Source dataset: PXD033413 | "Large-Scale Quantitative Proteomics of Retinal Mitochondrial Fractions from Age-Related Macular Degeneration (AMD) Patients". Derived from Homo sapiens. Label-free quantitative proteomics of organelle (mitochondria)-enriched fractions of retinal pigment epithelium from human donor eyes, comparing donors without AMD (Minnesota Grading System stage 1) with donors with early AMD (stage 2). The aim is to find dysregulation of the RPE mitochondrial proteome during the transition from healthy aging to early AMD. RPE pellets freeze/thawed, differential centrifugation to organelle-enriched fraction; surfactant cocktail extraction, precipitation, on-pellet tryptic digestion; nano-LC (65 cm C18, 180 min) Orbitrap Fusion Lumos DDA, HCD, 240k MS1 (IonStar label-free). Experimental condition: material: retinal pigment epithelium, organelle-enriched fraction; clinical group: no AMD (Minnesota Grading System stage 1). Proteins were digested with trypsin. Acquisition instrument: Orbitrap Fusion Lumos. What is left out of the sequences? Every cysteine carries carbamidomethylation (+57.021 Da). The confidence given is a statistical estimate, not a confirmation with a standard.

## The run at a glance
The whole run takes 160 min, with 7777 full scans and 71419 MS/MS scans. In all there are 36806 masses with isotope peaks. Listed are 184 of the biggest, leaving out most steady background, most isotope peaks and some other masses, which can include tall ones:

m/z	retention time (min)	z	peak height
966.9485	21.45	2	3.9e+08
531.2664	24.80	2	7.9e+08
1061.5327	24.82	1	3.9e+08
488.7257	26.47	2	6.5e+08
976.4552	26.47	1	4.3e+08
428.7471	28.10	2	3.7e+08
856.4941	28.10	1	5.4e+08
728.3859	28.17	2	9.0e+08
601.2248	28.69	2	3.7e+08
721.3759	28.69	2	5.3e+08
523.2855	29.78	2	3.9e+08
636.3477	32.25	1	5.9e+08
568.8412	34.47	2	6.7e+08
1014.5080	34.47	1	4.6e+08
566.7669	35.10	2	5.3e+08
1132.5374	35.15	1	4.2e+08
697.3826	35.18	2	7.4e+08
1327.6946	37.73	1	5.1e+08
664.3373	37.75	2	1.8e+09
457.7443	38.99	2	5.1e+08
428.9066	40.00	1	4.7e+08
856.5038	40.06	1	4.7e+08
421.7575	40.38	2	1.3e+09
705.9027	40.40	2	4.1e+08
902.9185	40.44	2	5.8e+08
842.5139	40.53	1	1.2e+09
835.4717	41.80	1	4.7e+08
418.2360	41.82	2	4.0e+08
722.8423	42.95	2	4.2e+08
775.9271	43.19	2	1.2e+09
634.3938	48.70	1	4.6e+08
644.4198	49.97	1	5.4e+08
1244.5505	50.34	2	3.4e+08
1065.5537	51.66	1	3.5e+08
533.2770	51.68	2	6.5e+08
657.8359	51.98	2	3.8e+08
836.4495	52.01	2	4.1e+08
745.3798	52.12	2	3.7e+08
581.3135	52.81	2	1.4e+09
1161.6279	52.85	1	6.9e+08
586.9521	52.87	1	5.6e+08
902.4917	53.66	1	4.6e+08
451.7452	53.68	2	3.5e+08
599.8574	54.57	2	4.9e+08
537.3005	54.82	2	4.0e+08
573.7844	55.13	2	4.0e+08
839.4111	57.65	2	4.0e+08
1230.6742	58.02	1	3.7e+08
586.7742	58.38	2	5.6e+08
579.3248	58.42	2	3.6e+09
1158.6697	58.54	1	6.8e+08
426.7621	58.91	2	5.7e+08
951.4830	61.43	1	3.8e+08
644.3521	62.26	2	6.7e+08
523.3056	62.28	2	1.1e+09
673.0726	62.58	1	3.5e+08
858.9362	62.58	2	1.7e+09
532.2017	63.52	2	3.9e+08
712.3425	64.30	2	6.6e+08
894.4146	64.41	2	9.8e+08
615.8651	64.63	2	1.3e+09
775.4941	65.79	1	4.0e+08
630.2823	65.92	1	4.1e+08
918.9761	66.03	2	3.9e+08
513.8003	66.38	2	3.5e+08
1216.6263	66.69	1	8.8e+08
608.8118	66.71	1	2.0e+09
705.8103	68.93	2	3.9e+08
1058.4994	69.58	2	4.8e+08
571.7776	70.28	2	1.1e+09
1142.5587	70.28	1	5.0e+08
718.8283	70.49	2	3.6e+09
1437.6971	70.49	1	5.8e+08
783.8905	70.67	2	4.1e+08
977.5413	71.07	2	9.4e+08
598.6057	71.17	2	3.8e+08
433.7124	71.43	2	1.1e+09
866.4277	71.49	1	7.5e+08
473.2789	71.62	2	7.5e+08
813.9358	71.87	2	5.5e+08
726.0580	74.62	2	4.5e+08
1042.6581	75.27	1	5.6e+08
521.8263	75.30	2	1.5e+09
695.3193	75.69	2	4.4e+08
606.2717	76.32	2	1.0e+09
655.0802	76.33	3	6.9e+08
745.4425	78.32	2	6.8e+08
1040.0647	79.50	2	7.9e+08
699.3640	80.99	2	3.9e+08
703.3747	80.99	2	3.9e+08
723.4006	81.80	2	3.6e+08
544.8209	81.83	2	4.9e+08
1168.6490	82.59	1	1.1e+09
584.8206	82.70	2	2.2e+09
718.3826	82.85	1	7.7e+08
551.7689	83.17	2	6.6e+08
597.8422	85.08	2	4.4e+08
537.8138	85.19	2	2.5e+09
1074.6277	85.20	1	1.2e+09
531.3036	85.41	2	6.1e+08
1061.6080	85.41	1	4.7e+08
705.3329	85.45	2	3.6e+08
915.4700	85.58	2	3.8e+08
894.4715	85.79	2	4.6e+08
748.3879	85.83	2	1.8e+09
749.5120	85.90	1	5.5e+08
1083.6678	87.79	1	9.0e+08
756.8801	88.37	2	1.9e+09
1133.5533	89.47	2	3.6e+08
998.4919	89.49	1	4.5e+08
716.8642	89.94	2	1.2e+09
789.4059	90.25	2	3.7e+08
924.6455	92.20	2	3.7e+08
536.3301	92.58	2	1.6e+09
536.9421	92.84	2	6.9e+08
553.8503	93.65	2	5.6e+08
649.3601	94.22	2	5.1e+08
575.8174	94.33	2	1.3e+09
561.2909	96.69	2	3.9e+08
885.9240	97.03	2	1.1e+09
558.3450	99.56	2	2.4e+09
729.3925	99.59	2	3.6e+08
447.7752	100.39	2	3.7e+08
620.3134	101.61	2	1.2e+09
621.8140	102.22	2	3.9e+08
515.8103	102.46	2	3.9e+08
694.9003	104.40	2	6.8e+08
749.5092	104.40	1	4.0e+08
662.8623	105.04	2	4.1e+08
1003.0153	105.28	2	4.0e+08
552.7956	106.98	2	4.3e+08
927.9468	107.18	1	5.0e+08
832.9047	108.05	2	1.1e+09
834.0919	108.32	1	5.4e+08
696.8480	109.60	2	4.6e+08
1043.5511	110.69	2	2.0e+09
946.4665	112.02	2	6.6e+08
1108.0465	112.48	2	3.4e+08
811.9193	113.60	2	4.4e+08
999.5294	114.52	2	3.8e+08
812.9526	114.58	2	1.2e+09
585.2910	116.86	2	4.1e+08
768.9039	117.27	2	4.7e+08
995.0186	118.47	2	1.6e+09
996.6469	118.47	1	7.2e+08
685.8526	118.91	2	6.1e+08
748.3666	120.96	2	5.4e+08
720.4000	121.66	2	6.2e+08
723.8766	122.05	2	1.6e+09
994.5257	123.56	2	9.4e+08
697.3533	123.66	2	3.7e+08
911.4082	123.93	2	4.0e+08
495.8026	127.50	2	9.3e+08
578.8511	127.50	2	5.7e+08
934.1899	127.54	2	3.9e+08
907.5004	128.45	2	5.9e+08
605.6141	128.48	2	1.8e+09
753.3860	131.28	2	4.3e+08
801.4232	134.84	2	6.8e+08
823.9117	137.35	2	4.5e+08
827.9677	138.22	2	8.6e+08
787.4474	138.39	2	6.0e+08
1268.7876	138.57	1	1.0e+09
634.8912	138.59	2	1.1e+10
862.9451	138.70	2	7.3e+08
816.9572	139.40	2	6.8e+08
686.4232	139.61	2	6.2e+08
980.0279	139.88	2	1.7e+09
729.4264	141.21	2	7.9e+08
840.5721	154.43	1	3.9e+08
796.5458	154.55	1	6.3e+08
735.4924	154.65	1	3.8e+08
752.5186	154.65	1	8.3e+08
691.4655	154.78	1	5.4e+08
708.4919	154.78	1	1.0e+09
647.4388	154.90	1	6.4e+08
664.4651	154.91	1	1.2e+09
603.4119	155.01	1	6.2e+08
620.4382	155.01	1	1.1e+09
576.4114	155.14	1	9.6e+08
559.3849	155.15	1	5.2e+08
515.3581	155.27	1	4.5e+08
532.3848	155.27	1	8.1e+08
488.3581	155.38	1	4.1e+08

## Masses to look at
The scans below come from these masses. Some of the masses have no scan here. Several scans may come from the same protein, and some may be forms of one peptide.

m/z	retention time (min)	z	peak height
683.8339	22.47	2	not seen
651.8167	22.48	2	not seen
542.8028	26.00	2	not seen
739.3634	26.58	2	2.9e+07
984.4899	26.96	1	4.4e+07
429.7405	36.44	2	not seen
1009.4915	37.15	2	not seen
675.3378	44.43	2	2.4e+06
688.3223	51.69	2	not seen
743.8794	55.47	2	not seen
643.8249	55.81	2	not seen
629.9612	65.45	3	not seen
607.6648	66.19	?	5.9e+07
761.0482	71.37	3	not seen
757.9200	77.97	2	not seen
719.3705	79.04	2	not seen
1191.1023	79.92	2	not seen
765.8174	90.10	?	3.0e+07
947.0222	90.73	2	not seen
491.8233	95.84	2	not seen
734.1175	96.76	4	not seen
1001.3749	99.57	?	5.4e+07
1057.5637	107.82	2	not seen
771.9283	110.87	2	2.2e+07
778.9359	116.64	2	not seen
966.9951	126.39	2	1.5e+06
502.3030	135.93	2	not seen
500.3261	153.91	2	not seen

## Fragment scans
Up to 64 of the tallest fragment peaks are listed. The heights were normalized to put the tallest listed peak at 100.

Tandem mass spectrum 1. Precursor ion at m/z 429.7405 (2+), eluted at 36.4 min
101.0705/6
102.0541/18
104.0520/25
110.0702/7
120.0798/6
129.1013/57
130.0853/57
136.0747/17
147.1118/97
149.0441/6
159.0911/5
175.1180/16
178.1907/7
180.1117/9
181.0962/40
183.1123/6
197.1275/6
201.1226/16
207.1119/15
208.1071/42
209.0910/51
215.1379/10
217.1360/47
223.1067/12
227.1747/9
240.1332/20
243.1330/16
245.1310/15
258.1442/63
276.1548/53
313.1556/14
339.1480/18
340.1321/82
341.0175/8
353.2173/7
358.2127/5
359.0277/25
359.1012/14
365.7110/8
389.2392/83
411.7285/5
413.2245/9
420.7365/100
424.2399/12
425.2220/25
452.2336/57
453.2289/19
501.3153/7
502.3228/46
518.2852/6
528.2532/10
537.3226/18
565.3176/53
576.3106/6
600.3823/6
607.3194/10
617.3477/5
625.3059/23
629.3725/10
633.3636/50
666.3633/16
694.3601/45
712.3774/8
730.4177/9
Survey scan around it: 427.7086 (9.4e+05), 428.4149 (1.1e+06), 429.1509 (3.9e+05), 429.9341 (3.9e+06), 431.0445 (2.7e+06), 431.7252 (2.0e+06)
Peak assignments: 147.11 -> y1 +K, 276.15 -> y2 +E, 389.24 -> y3 +L, 502.32 -> y4 +I, 633.36 -> y5 +M, 730.42 -> y6 +P, 365.71 -> y6^2+, 129.10 -> y1-H2O, 130.09 -> y1-NH3, 258.14 -> y2-H2O, 208.11 -> b2-H2O, 209.09 -> b2-NH3, 339.15 -> b3-H2O, 340.13 -> b3-NH3, 452.23 -> b4-H2O, 565.32 -> b5-H2O, 694.36 -> b6-H2O, 101.07 -> a1, 420.74 -> p-H2O^2+, 215.14 -> int. LE-CO, 217.14 -> int. MI-CO, 227.17 -> int. IL, 243.13 -> int. LE, 245.13 -> int. MI, 358.21 -> int. MIL, 102.05 -> imm. E, 104.05 -> imm. M
Putative peptide: QPMILEK
Confidence: 99%
Alternatives: -

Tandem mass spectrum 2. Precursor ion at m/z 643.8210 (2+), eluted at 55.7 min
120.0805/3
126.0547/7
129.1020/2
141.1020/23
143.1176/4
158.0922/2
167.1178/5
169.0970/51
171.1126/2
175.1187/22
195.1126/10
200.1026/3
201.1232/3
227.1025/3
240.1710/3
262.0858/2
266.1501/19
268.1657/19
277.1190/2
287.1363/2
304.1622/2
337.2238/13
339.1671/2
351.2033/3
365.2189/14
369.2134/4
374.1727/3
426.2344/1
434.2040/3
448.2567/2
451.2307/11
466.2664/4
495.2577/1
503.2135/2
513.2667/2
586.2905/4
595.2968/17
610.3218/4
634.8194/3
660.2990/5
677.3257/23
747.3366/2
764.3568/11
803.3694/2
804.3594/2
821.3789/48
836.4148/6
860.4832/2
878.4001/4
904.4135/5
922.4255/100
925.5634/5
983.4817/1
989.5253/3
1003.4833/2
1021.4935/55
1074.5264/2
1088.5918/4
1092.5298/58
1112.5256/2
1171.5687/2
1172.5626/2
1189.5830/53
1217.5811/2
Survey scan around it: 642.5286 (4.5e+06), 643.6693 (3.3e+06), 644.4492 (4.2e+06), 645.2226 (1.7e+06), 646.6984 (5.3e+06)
Peak assignments: 175.12 -> y1 +R, 304.16 -> y2 +E, 451.23 -> y3 +F, 677.33 -> y5 +PE, 764.36 -> y6 +S, 821.38 -> y7 +G, 922.43 -> y8 +T, 1021.49 -> y9 +V, 1092.53 -> y10 +A, 1189.58 -> y11 +P, 595.30 -> y11^2+, 195.11 -> b2 +PP, 266.15 -> b3 +A, 365.22 -> b4 +V, 466.27 -> b5 +T, 610.32 -> b7 +GS, 836.41 -> b9 +PE, 983.48 -> b10 +F, 1112.53 -> b11 +E, 158.09 -> y1-NH3, 287.14 -> y2-NH3, 434.20 -> y3-NH3, 660.30 -> y5-NH3, 747.34 -> y6-NH3, 374.17 -> y6-NH3^2+, 803.37 -> y7-H2O, 804.36 -> y7-NH3, 904.41 -> y8-H2O, 1003.48 -> y9-H2O, 1074.53 -> y10-H2O, 1171.57 -> y11-H2O, 1172.56 -> y11-NH3, 586.29 -> y11-H2O^2+, 448.26 -> b5-H2O, 167.12 -> a2, 337.22 -> a4, 634.82 -> p-H2O^2+, 141.10 -> int. PA-CO, 143.12 -> int. AV-CO, 169.10 -> int. PA, 171.11 -> int. AV, 201.12 -> int. VT, 227.10 -> int. PE, 268.17 -> int. PAV, 277.12 -> int. EF, 369.21 -> int. PAVT, 426.23 -> int. PAVTG, 503.21 -> int. PEFE, 513.27 -> int. PAVTGS, 120.08 -> imm. F
Putative peptide: PPAVTGSPEFER
Confidence: 99%
Alternatives: -

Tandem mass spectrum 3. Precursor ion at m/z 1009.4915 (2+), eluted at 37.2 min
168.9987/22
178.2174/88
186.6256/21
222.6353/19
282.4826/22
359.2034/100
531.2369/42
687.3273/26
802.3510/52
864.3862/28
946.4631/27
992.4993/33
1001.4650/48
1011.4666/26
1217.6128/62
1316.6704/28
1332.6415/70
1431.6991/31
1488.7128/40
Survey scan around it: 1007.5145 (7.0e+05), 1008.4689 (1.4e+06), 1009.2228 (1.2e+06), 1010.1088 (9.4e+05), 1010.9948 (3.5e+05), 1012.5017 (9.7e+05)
Peak assignments: 359.20 -> y3 +SPR, 946.46 -> y9, 1217.61 -> y12 +GTL, 1332.64 -> y13 +N[Deamidated], 1431.70 -> y14 +V, 1488.71 -> y15 +G
Putative peptide: KGTENGVN[Deamidated]GTLTSNVADSPR
Confidence: 80%
Alternatives: KGTEN[Deamidated]GVNGTLTSNVADSPR [5%]
Localization is not certain.

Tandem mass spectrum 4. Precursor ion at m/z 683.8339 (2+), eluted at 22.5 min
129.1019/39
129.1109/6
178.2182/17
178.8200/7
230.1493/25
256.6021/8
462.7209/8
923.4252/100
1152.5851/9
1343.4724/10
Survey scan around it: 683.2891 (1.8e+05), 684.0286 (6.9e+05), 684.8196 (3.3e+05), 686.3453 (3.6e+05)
Peak assignments: 923.43 -> y9, 1152.59 -> y11 +TK, 230.15 -> int. TK
Putative peptide: VDTKPSATSSSMR
Confidence: 60%
Alternatives: -

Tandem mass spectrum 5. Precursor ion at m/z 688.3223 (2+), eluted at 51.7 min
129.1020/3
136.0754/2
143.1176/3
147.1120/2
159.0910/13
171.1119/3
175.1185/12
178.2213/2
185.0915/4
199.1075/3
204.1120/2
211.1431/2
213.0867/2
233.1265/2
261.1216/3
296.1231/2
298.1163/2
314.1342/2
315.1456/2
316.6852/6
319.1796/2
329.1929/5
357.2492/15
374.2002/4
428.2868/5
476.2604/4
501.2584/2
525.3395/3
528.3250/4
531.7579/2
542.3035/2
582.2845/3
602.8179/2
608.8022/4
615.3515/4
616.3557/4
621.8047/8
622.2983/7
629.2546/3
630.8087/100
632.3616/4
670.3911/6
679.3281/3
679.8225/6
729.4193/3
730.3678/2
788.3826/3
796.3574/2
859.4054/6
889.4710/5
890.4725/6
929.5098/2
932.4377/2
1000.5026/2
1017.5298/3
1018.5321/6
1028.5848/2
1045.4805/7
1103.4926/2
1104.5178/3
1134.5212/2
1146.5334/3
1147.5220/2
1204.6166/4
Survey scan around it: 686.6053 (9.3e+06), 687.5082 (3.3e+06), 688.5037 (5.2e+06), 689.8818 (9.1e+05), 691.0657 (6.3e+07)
Peak assignments: 175.12 -> y1 +R, 329.19 -> y3 +PG, 476.26 -> y4 +F, 632.36 -> y5 +R, 316.69 -> y5^2+, 374.20 -> y6^2+ +D, 531.76 -> y8^2+ +WE, 582.28 -> y9^2+ +T, 630.81 -> y10^2+ +P, 213.09 -> b2 +DP, 314.13 -> b3 +T, 629.25 -> b5 +WE, 730.37 -> y6-NH3, 859.41 -> y7-NH3, 1045.48 -> y8-NH3, 1146.53 -> y9-NH3, 621.80 -> y10-H2O^2+, 622.30 -> y10-NH3^2+, 296.12 -> b3-H2O, 185.09 -> a2, 171.11 -> int. PT-CO, 199.11 -> int. PT, 159.09 -> imm. W
Putative peptide: DPTWEDRFPGR
Confidence: 99%
Alternatives: -

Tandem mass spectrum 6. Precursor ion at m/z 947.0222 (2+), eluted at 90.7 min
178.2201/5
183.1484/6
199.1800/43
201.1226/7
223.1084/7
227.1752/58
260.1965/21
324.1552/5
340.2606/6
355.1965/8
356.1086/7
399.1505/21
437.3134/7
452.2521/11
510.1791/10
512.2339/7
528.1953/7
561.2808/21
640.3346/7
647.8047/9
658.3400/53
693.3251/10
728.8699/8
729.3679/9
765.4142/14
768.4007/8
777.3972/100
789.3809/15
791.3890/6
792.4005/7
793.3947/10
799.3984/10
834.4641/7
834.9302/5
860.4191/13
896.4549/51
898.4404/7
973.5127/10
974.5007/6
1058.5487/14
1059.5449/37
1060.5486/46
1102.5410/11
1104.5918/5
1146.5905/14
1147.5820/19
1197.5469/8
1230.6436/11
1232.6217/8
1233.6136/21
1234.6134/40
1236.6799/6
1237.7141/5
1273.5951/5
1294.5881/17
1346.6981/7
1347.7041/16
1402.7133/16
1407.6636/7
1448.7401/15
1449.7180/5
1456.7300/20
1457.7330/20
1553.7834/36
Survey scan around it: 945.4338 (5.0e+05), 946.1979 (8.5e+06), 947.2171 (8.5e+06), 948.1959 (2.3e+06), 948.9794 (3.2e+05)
Peak assignments: 260.20 -> y2 +LK, 561.28 -> y5 +GED, 658.34 -> y6 +P, 789.38 -> y7 +M, 860.42 -> y8 +A, 973.51 -> y9 +L, 1102.54 -> y10 +E, 1230.64 -> y11 +K, 1456.73 -> y13 +PE, 728.87 -> y13^2+, 1553.78 -> y14 +P, 777.40 -> y14^2+, 227.18 -> b2 +II, 340.26 -> b3 +L, 437.31 -> b4 +P, 640.33 -> y6-H2O, 768.40 -> y14-H2O^2+, 199.18 -> a2, 324.16 -> int. PPE, 355.20 -> int. PEK, 399.15 -> int. PGED, 452.25 -> int. PPEK, 512.23 -> int. PGEDL, 729.37 -> y13^2+ iso1, 1457.73 -> y13 iso1
Putative peptide: IILPPEKELAMPGEDLK
Confidence: 99%
Alternatives: -

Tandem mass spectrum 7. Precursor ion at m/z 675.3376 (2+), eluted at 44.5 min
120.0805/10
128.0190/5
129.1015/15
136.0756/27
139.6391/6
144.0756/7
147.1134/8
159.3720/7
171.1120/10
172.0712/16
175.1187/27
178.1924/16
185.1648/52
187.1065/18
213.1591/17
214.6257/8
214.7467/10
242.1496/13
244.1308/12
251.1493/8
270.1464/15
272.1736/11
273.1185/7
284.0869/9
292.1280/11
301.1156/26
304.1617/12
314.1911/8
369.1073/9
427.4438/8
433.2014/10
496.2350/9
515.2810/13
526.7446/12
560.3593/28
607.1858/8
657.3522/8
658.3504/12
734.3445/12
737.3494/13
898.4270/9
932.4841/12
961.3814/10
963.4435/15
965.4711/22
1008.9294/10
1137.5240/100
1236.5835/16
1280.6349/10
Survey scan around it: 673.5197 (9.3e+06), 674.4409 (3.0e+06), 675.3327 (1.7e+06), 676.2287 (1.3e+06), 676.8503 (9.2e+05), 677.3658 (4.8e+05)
Peak assignments: 175.12 -> y1 +R, 304.16 -> y2 +E, 433.20 -> y3 +E, 965.47 -> y7, 1137.52 -> y9 +GD, 1236.58 -> y10 +V, 213.16 -> b2 +IV, 185.16 -> a2, 136.08 -> imm. Y
Putative peptide: IVGDYQQLEER
Confidence: 99%
Alternatives: -

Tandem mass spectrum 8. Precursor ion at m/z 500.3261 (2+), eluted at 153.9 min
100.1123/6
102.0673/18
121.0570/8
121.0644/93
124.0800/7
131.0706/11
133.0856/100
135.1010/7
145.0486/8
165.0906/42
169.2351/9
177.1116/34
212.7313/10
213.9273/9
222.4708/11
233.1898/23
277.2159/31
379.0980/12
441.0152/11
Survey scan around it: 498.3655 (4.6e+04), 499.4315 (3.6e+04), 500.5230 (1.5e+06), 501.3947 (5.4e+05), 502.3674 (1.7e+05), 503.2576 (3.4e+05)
Peak assignments: nothing assigned
Putative peptide: unidentified

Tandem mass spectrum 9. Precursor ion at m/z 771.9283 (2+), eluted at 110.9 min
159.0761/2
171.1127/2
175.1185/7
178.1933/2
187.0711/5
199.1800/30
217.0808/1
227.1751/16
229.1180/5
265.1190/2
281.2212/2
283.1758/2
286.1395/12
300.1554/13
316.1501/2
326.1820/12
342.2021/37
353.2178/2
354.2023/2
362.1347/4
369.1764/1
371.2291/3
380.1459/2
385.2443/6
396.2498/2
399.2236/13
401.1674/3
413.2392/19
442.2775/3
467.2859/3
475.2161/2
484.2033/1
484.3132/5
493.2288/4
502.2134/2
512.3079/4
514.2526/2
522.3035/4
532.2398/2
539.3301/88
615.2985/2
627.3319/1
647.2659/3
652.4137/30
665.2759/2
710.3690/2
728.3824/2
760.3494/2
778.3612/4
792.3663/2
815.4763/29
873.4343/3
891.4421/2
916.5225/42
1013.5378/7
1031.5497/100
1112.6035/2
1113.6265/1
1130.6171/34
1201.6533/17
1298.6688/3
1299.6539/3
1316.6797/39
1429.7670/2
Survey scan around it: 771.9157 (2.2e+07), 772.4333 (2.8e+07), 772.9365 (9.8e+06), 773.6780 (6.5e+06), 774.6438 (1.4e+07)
Peak assignments: 175.12 -> y1 +R, 442.28 -> y4 +VPA, 539.33 -> y5 +P, 652.41 -> y6 +I, 815.48 -> y7 +Y, 916.52 -> y8 +T, 1031.55 -> y9 +D, 1130.62 -> y10 +V, 1201.65 -> y11 +A, 1316.68 -> y12 +D, 1429.77 -> y13 +L, 227.18 -> b2 +LL, 342.20 -> b3 +D, 413.24 -> b4 +A, 512.31 -> b5 +V, 627.33 -> b6 +D, 728.38 -> b7 +T, 891.44 -> b8 +Y, 326.18 -> y3-NH3, 522.30 -> y5-NH3, 1013.54 -> y9-H2O, 1112.60 -> y10-H2O, 1298.67 -> y12-H2O, 1299.65 -> y12-NH3, 710.37 -> b7-H2O, 873.43 -> b8-H2O, 199.18 -> a2, 385.24 -> a4, 484.31 -> a5, 159.08 -> int. DA-CO, 171.11 -> int. AV, 187.07 -> int. DA, 217.08 -> int. DT, 229.12 -> int. LD, 265.12 -> int. TY, 286.14 -> int. DAV, 300.16 -> int. LDA, 316.15 -> int. VDT, 362.13 -> int. DTY-H2O, 380.15 -> int. DTY, 399.22 -> int. LDAV, 401.17 -> int. DAVD, 493.23 -> int. DTYI
Putative peptide: LLDAVDTYIPVPAR
Confidence: 99%
Alternatives: -

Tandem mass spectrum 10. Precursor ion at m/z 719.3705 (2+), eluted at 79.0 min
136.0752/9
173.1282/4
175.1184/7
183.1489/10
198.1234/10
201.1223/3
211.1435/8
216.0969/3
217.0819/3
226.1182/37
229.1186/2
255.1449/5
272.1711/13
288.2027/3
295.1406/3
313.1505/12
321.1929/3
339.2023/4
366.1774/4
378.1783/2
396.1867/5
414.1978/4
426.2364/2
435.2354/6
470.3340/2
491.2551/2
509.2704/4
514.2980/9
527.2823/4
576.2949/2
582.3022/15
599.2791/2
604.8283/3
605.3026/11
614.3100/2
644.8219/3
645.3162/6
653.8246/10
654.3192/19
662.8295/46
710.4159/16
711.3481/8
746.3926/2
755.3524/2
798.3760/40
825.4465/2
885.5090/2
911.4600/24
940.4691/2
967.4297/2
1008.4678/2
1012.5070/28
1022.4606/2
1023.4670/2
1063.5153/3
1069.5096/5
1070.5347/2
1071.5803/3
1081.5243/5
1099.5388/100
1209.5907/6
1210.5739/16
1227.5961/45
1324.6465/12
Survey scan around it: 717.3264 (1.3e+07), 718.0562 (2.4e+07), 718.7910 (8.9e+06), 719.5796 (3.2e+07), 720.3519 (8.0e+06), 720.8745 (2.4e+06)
Peak assignments: 175.12 -> y1 +R, 272.17 -> y2 +P, 435.24 -> y3 +Y, 582.30 -> y4 +F, 711.35 -> y5 +E, 798.38 -> y6 +S, 911.46 -> y7 +L, 1012.51 -> y8 +T, 1099.54 -> y9 +S, 1227.60 -> y10 +Q, 1324.65 -> y11 +P, 662.83 -> y11^2+, 211.14 -> b2 +IP, 339.20 -> b3 +Q, 426.24 -> b4 +S, 527.28 -> b5 +T, 255.14 -> y2-NH3, 1081.52 -> y9-H2O, 1209.59 -> y10-H2O, 1210.57 -> y10-NH3, 605.30 -> y10-H2O^2+, 653.82 -> y11-H2O^2+, 654.32 -> y11-NH3^2+, 321.19 -> b3-H2O, 509.27 -> b5-H2O, 183.15 -> a2, 173.13 -> int. LS-CO, 198.12 -> int. PQ-CO, 201.12 -> int. LS, 216.10 -> int. QS, 217.08 -> int. SE, 226.12 -> int. PQ, 295.14 -> int. PQS-H2O, 313.15 -> int. PQS, 414.20 -> int. PQST, 614.31 -> int. PQSTLS, 136.08 -> imm. Y
Putative peptide: IPQSTLSEFYPR
Confidence: 99%
Alternatives: -

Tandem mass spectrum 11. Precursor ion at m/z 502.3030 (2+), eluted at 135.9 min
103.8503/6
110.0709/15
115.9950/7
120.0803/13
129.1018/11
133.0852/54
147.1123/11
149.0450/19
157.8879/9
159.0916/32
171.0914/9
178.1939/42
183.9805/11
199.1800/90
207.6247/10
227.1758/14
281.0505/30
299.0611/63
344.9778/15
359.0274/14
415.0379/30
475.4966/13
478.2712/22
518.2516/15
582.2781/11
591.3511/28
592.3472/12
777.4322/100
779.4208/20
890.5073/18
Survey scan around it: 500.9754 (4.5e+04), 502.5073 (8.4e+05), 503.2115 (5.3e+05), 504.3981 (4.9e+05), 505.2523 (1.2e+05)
Peak assignments: 147.11 -> y1 +K, 478.27 -> y4 +SML, 591.35 -> y5 +L, 777.43 -> y6 +W, 890.51 -> y7 +L, 227.18 -> b2 +LL, 129.10 -> y1-H2O, 199.18 -> a2, 159.09 -> imm. W
Putative peptide: LLWLSMLK
Confidence: 99%
Alternatives: -

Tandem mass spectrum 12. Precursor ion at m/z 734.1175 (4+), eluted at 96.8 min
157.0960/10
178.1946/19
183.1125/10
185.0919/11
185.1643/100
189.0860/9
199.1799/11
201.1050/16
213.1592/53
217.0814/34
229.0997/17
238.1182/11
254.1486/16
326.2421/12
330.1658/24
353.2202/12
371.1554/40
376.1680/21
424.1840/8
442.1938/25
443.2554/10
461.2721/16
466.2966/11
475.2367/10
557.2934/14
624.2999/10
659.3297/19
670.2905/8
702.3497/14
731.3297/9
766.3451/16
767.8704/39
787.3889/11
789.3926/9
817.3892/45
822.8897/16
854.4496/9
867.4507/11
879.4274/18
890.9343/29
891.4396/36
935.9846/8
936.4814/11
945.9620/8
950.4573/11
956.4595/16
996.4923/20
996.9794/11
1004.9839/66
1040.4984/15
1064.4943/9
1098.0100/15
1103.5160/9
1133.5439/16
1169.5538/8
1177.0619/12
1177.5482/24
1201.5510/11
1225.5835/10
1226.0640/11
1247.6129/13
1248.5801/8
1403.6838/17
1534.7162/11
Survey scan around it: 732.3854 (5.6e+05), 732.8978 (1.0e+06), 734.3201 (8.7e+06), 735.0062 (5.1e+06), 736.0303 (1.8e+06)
Peak assignments: 461.27 -> y4, 867.45 -> y7 +KYD, 996.49 -> y8 +E, 1133.54 -> y9 +H, 1247.61 -> y10 +N, 624.30 -> y10^2+, 1403.68 -> y12 +GV, 702.35 -> y12^2+, 1534.72 -> y13 +M, 767.87 -> y13^2+, 817.39 -> y14^2+ +V, 890.93 -> y15^2+ +F, 956.46 -> y16^2+ +M, 1004.98 -> y17^2+ +P, 1040.50 -> y18^2+ +A, 1098.01 -> y19^2+ +D, 1177.06 -> y21^2+ +SA, 1225.58 -> y22^2+ +P, 213.16 -> b2 +VI, 326.24 -> b3 +I, 854.45 -> b9, 443.26 -> y4-H2O, 466.30 -> b5-H2O, 185.16 -> a2, 157.10 -> int. GV, 185.09 -> int. PS, 201.11 -> int. PM-CO, 229.10 -> int. PM, 371.16 -> int. PSAD, 376.17 -> int. PMF, 442.19 -> int. PSADA, 475.24 -> int. PMFV, 891.44 -> y15^2+ iso1
Putative peptide: VIISAPSADAPMFVMGVNHEKYDNSLK
Confidence: 99%
Alternatives: -

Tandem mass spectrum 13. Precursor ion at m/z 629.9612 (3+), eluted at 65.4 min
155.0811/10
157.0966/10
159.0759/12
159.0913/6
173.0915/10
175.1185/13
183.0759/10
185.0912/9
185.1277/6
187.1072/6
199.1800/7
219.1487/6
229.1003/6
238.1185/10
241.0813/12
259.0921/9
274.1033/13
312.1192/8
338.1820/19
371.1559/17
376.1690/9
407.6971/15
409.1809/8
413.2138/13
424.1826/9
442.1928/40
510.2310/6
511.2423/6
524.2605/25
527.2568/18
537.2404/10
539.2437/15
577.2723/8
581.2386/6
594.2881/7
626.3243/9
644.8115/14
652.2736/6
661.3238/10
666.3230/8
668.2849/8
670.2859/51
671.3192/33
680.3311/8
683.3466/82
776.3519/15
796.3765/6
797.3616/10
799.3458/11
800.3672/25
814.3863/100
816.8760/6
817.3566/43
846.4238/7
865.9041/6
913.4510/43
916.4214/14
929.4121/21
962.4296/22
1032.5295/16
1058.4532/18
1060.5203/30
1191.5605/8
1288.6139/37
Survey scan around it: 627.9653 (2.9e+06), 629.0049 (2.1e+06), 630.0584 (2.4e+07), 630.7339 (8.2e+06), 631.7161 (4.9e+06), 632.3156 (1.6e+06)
Peak assignments: 413.21 -> y3 +HEK, 527.26 -> y4 +N, 626.32 -> y5 +V, 683.35 -> y6 +G, 814.39 -> y7 +M, 407.70 -> y7^2+, 913.45 -> y8 +V, 1060.52 -> y9 +F, 1191.56 -> y10 +M, 1288.61 -> y11 +P, 644.81 -> y11^2+, 680.33 -> y12^2+ +A, 816.88 -> y15^2+ +SAD, 577.27 -> y16^3+ +P, 159.08 -> b2 +SA, 510.23 -> y4-NH3, 666.32 -> y6-NH3, 796.38 -> y7-H2O, 797.36 -> y7-NH3, 671.32 -> y12-H2O^2+, 238.12 -> b3-H2O, 157.10 -> int. GV, 185.09 -> int. PS, 229.10 -> int. PM, 274.10 -> int. SAD, 371.16 -> int. PSAD, 376.17 -> int. PMF, 442.19 -> int. PSADA, 539.24 -> int. PSADAP
Putative peptide: SAPSADAPMFVMGVNHEK
Confidence: 99%
Alternatives: -

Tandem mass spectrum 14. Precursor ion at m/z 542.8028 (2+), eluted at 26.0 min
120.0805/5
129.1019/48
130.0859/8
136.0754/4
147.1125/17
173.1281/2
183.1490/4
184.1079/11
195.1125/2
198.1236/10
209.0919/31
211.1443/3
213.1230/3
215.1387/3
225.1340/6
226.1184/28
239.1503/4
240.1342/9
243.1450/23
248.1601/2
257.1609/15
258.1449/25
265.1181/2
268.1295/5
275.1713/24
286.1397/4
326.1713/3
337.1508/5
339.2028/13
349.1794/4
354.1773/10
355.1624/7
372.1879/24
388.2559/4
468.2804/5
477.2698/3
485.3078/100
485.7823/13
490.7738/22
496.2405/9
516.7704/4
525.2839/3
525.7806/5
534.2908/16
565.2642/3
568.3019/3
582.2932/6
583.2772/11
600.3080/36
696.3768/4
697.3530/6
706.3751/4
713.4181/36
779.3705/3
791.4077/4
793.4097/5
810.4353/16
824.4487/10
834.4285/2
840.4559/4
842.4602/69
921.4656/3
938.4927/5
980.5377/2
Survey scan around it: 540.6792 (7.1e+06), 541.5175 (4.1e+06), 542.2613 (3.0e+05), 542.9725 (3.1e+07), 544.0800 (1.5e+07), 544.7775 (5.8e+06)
Peak assignments: 147.11 -> y1 +K, 275.17 -> y2 +Q, 388.26 -> y3 +I, 485.31 -> y4 +P, 713.42 -> y6 +LD, 842.46 -> y7 +E, 485.78 -> y8^2+ +K, 243.15 -> b2 +NK, 372.19 -> b3 +E, 697.35 -> b6 +LDP, 349.18 -> b6^2+, 810.44 -> b7 +I, 938.49 -> b8 +Q, 129.10 -> y1-H2O, 130.09 -> y1-NH3, 257.16 -> y2-H2O, 258.14 -> y2-NH3, 468.28 -> y4-NH3, 824.45 -> y7-H2O, 477.27 -> y8-NH3^2+, 225.13 -> b2-H2O, 226.12 -> b2-NH3, 354.18 -> b3-H2O, 355.16 -> b3-NH3, 582.29 -> b5-H2O, 583.28 -> b5-NH3, 793.41 -> b7-NH3, 921.47 -> b8-NH3, 534.29 -> p-NH3^2+, 183.15 -> int. PI-CO, 211.14 -> int. PI, 326.17 -> int. LDP, 339.20 -> int. PIQ
Putative peptide: NKELDPIQK
Confidence: 99%
Alternatives: -

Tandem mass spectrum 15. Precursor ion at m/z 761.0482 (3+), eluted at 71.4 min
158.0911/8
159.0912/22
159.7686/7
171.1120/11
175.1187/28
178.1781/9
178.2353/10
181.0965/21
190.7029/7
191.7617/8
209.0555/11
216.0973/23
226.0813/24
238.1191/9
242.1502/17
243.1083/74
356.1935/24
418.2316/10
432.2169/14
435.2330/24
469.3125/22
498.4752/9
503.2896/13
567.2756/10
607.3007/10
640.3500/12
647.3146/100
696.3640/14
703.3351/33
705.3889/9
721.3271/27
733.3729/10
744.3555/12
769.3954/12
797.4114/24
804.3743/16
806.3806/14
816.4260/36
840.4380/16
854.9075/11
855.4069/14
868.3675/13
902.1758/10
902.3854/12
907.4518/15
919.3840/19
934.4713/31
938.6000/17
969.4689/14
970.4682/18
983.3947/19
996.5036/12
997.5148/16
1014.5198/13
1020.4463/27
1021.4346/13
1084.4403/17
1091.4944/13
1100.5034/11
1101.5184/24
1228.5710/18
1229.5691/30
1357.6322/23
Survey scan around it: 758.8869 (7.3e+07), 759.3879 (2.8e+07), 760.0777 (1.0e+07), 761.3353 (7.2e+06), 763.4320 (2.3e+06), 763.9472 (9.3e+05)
Peak assignments: 175.12 -> y1 +R, 503.29 -> y4 +NTL, 640.35 -> y5 +H, 769.40 -> y6 +E, 840.44 -> y7 +A, 969.47 -> y8 +E, 1100.50 -> y9 +M, 1228.57 -> y10 +Q, 243.11 -> b2 +NQ, 356.19 -> b3 +I, 158.09 -> y1-NH3, 854.91 -> y14-NH3^2+, 226.08 -> b2-NH3, 855.41 -> y14-NH3^2+ iso1
Putative peptide: NQILSQQLQQMEAEHNTLR
Confidence: 99%
Alternatives: -

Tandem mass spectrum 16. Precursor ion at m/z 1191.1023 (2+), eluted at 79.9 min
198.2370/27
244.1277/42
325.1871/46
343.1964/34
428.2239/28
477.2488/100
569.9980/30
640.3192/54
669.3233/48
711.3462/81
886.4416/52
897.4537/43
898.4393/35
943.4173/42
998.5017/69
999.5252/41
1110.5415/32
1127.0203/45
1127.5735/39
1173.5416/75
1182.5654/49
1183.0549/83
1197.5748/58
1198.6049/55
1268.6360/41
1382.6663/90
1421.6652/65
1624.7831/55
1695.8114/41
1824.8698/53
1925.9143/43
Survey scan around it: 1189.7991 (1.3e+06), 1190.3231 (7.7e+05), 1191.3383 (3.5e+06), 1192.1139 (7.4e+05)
Peak assignments: 477.25 -> y4, 640.32 -> y5 +Y, 711.35 -> y6 +A, 897.45 -> y8 +SV, 998.50 -> y9 +T, 1197.57 -> y11 +AQ, 1268.64 -> y12 +A, 1382.67 -> y13 +N, 1624.78 -> y15 +EL, 1824.87 -> y17 +AE, 1925.91 -> y18 +T, 244.13 -> b2 +DK, 343.20 -> b3 +V, 886.44 -> b8, 999.53 -> b9 +L, 325.19 -> b3-H2O, 1182.57 -> p-NH3^2+
Putative peptide: DKVLTAEELNAAQTSVAYGCIK
Confidence: 99%
Alternatives: -

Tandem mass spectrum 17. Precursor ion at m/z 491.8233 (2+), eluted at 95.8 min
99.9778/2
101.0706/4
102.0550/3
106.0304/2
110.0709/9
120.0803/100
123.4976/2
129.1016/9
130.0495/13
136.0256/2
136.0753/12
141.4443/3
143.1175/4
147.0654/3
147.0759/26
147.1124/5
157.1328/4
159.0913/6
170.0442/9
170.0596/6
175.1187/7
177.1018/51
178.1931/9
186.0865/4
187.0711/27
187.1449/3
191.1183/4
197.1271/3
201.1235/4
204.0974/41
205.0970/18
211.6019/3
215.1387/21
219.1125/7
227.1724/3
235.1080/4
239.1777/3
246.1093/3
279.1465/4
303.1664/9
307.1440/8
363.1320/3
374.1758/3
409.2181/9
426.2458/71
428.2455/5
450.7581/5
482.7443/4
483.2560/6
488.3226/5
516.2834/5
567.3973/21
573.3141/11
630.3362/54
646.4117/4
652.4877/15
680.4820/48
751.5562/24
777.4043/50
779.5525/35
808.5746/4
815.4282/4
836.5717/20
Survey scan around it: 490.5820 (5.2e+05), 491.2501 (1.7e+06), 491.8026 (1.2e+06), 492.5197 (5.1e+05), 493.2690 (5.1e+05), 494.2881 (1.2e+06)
Peak assignments: 147.08 -> y1 +Q, 204.10 -> y2 +G, 303.17 -> y3 +V, 567.40 -> b5, 680.48 -> b6 +I, 779.55 -> b7 +V, 836.57 -> b8 +G, 130.05 -> y1-NH3, 186.09 -> y2-H2O, 187.07 -> y2-NH3, 652.49 -> a6, 751.56 -> a7, 808.57 -> a8, 101.07 -> imm. Q
Putative peptide: RLLLAIVGQ
Confidence: 98%
Alternatives: -
Looks chimeric with: GFFGFPGPR/2 at m/z 491.25, with 175.12 -> y1, 205.10 -> b2, 426.25 -> y4, 573.31 -> y5, 630.34 -> y6, 777.40 -> y7

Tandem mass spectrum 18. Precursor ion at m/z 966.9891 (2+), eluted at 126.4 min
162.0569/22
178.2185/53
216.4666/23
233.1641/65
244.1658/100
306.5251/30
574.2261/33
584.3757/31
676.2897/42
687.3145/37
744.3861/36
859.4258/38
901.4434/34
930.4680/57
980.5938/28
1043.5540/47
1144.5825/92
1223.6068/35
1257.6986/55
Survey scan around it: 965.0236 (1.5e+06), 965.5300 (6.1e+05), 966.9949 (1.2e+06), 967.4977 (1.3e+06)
Peak assignments: 244.17 -> y2 +PK, 584.38 -> y5 +NLL, 859.43 -> y7 +DC, 930.47 -> y8 +A, 1043.55 -> y9 +L, 1144.58 -> y10 +T, 1257.70 -> y11 +L, 676.29 -> b6, 233.16 -> a2
Putative peptide: FLDGNELTLADCNLLPK
Confidence: 90%
Alternatives: -

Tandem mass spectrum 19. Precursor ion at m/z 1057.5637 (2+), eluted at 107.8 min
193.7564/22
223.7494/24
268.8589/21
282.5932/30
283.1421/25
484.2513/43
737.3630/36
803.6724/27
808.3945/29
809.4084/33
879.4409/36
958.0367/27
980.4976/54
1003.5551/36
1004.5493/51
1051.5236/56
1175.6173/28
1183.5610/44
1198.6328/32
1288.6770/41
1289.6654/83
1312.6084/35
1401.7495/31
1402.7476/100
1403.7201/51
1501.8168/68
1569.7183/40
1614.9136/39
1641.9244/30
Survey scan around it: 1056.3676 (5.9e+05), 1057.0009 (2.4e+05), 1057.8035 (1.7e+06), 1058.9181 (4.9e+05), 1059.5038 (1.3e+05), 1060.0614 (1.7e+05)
Peak assignments: 1004.55 -> y8, 1175.62 -> y10 +GN, 1289.67 -> y11 +N, 1402.75 -> y12 +I, 1501.82 -> y13 +V, 1614.91 -> y14 +L
Putative peptide: AENGKLVINGNPITIFQ[Deamidated]ER
Confidence: 40%
Alternatives: AENGKLVINGN[Deamidated]PITIFQER [40%]
Localization is not certain.

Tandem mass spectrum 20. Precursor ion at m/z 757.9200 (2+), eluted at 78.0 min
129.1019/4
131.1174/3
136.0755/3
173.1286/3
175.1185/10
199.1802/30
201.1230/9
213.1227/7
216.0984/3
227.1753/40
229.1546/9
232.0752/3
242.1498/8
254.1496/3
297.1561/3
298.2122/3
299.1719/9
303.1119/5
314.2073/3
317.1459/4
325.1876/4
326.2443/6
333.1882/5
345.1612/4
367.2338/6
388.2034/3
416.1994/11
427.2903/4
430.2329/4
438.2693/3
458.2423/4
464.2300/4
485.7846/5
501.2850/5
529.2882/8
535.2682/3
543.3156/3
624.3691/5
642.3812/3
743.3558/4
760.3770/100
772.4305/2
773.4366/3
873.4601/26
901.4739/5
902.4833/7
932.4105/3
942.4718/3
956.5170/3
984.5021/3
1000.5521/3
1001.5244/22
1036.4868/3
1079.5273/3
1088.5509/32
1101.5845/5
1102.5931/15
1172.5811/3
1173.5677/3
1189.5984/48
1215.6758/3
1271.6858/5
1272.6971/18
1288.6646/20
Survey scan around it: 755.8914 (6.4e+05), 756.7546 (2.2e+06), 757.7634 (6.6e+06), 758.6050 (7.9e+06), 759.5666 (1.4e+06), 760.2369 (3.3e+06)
Peak assignments: 175.12 -> y1 +R, 333.19 -> y3 +GT, 464.23 -> y4 +M, 535.27 -> y5 +A, 760.38 -> y7 +PQ, 873.46 -> y8 +L, 1001.52 -> y9 +Q, 1088.55 -> y10 +S, 1189.60 -> y11 +T, 1288.66 -> y12 +V, 227.18 -> b2 +LL, 326.24 -> b3 +V, 427.29 -> b4 +T, 642.38 -> b6 +SQ, 743.36 -> y7-NH3, 1172.58 -> y11-NH3, 624.37 -> b6-H2O, 199.18 -> a2, 173.13 -> int. VT-CO, 201.12 -> int. VT, 216.10 -> int. SQ, 297.16 -> int. PQA, 314.21 -> int. LVT, 317.15 -> int. TSQ, 430.23 -> int. TSQL
Putative peptide: LLVTSQLPQAMGTR
Confidence: 99%
Alternatives: -
Looks chimeric with: IQGLTVEQAEAVVR/2 at m/z 756.92, with 242.15 -> b2, 299.17 -> b3, 772.43 -> y7, 901.47 -> y8, 1101.58 -> y10

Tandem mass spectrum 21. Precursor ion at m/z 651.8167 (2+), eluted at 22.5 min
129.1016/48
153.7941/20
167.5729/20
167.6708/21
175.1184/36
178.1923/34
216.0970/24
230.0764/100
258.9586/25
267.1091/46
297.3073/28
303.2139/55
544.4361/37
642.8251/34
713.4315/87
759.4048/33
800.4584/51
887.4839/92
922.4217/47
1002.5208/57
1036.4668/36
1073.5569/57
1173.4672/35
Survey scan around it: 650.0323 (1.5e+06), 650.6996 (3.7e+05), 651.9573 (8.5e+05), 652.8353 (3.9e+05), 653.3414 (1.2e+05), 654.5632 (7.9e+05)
Peak assignments: 175.12 -> y1 +R, 303.21 -> y2 +K, 713.43 -> y6, 800.46 -> y7 +S, 887.48 -> y8 +S, 1002.52 -> y9 +D, 1073.56 -> y10 +A, 230.08 -> b2 +DN
Putative peptide: DNADSSPVVDKR
Confidence: 99%
Alternatives: -

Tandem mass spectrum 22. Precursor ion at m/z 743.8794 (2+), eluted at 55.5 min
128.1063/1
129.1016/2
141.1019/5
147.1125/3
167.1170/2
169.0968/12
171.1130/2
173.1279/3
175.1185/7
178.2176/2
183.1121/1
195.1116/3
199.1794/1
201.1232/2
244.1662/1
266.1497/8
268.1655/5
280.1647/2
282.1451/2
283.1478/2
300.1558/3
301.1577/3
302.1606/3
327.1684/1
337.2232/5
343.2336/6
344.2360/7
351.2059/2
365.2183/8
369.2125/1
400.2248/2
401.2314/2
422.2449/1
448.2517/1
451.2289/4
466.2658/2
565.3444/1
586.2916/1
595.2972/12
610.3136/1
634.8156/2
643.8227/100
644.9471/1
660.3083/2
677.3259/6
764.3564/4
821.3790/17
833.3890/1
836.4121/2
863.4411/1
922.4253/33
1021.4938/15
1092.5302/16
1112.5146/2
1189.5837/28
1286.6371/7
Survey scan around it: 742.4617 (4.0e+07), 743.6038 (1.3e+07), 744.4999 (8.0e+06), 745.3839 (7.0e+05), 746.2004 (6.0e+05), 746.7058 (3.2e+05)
Relative to scan 2, the neutral mass is about 200.12 Da heavier. Shared peaks include scan 2's y5, y6, y7, y8, y9, y10, y11 and y11^2+. Shifted by that mass: scan 2's b3 to 466.27 (b5 here).
Peak assignments: 175.12 -> y1 +R, 451.23 -> y3 +FE, 677.33 -> y5 +PE, 764.36 -> y6 +S, 821.38 -> y7 +G, 922.43 -> y8 +T, 1021.49 -> y9 +V, 1092.53 -> y10 +A, 1189.58 -> y11 +P, 595.30 -> y11^2+, 1286.64 -> y12 +P, 643.82 -> y12^2+, 201.12 -> b2 +VT, 466.27 -> b5 +PPA, 586.29 -> y11-H2O^2+, 634.82 -> y12-H2O^2+, 183.11 -> b2-H2O, 280.16 -> b3-H2O, 448.25 -> b5-H2O, 173.13 -> a2, 141.10 -> int. PA-CO, 167.12 -> int. PP-CO, 169.10 -> int. PA, 171.11 -> int. AV, 195.11 -> int. PP, 266.15 -> int. PPA, 268.17 -> int. PAV, 365.22 -> int. PPAV, 369.21 -> int. PAVT
Putative peptide: VTPPAVTGSPEFER
Confidence: 99%
Alternatives: -

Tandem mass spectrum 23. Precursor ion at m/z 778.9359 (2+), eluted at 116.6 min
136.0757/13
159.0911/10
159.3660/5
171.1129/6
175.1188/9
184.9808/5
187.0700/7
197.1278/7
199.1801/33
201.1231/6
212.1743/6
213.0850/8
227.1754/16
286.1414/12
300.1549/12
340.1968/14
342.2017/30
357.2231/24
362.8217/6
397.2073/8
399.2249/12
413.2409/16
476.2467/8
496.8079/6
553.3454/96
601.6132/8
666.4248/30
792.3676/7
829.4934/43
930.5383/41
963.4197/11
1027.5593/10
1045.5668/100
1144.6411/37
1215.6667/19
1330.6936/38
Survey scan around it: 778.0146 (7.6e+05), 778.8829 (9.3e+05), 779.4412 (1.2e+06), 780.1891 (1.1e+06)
Compared with scan 9, the neutral mass is about 14.02 Da heavier. Shared peaks include that scan's b2, b3 and b4. Shifted by that mass: scan 9's y5 to 553.35, y6 to 666.42, y7 to 829.49, y8 to 930.54, y9 to 1045.57.
Peak assignments: 357.22 -> y3 +PAR[Methyl], 553.35 -> y5 +PV, 666.42 -> y6 +I, 829.49 -> y7 +Y, 930.54 -> y8 +T, 1045.57 -> y9 +D, 1144.64 -> y10 +V, 1215.67 -> y11 +A, 1330.69 -> y12 +D, 227.18 -> b2 +LL, 342.20 -> b3 +D, 413.24 -> b4 +A, 340.20 -> y3-NH3, 1027.56 -> y9-H2O, 199.18 -> a2, 171.11 -> int. AV, 187.07 -> int. DA, 197.13 -> int. PV, 286.14 -> int. DAV, 300.15 -> int. LDA, 399.22 -> int. LDAV, 136.08 -> imm. Y
Putative peptide: LLDAVDTYIPVPAR[Methyl]
Confidence: 55%
Alternatives: -

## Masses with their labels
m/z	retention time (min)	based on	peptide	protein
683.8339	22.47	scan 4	VDTKPSATSSSMR (uncertain)	SLC45A4, if the peptide is right
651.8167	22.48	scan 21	DNADSSPVVDKR	KTN1
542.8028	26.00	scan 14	NKELDPIQK	ATP5PF
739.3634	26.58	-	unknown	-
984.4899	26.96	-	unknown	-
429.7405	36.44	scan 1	QPMILEK	TUFM
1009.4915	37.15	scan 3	KGTENGVN[Deamidated]GTLTSNVADSPR (site uncertain)	TRAM1
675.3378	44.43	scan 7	IVGDYQQLEER	GOLGB1
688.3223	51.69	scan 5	DPTWEDRFPGR	RETSAT
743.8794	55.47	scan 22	VTPPAVTGSPEFER	MGST2
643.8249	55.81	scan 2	PPAVTGSPEFER	MGST2
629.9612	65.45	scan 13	SAPSADAPMFVMGVNHEK	GAPDH
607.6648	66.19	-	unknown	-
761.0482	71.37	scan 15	NQILSQQLQQMEAEHNTLR	GOLGB1
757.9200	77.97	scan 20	LLVTSQLPQAMGTR	TMEM268
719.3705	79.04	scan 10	IPQSTLSEFYPR	ATP6V1B2
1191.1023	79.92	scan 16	DKVLTAEELNAAQTSVAYGCIK	RARS1
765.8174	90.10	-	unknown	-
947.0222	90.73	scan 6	IILPPEKELAMPGEDLK	TUFM
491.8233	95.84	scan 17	RLLLAIVGQ	ANXA7
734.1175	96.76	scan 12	VIISAPSADAPMFVMGVNHEKYDNSLK	GAPDH
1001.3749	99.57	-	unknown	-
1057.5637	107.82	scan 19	AENGKLVINGNPITIFQ[Deamidated]ER (only a guess)	GAPDH, if the peptide is right
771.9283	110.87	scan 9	LLDAVDTYIPVPAR	TUFM
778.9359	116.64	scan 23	LLDAVDTYIPVPAR[Methyl] (uncertain)	TUFM, if the peptide is right
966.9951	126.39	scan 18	FLDGNELTLADCNLLPK	CLIC1
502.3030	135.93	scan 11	LLWLSMLK	SLC45A4
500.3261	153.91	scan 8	unknown	-

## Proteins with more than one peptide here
- Scans 1, 6 and 9: 3 peptides of Elongation factor Tu, mitochondrial (TUFM, P49411). These scans cover residues 242-255, 392-408 and 415-421 of its 455 residues. Scan 23 may belong here too.
- Scans 2 and 22: 2 peptides of Microsomal glutathione S-transferase 2 (MGST2, Q99735). These scans cover residues 35-48 of its 147 residues.
- Scans 7 and 15: 2 peptides of Golgin subfamily B member 1 (GOLGB1, Q14789). These scans cover residues 289-307 and 2476-2486 of its 3259 residues.
- Scans 12 and 13: 2 peptides of Glyceraldehyde-3-phosphate dehydrogenase (GAPDH, P04406). These scans cover residues 119-145 of its 335 residues. Scan 19 may belong here too.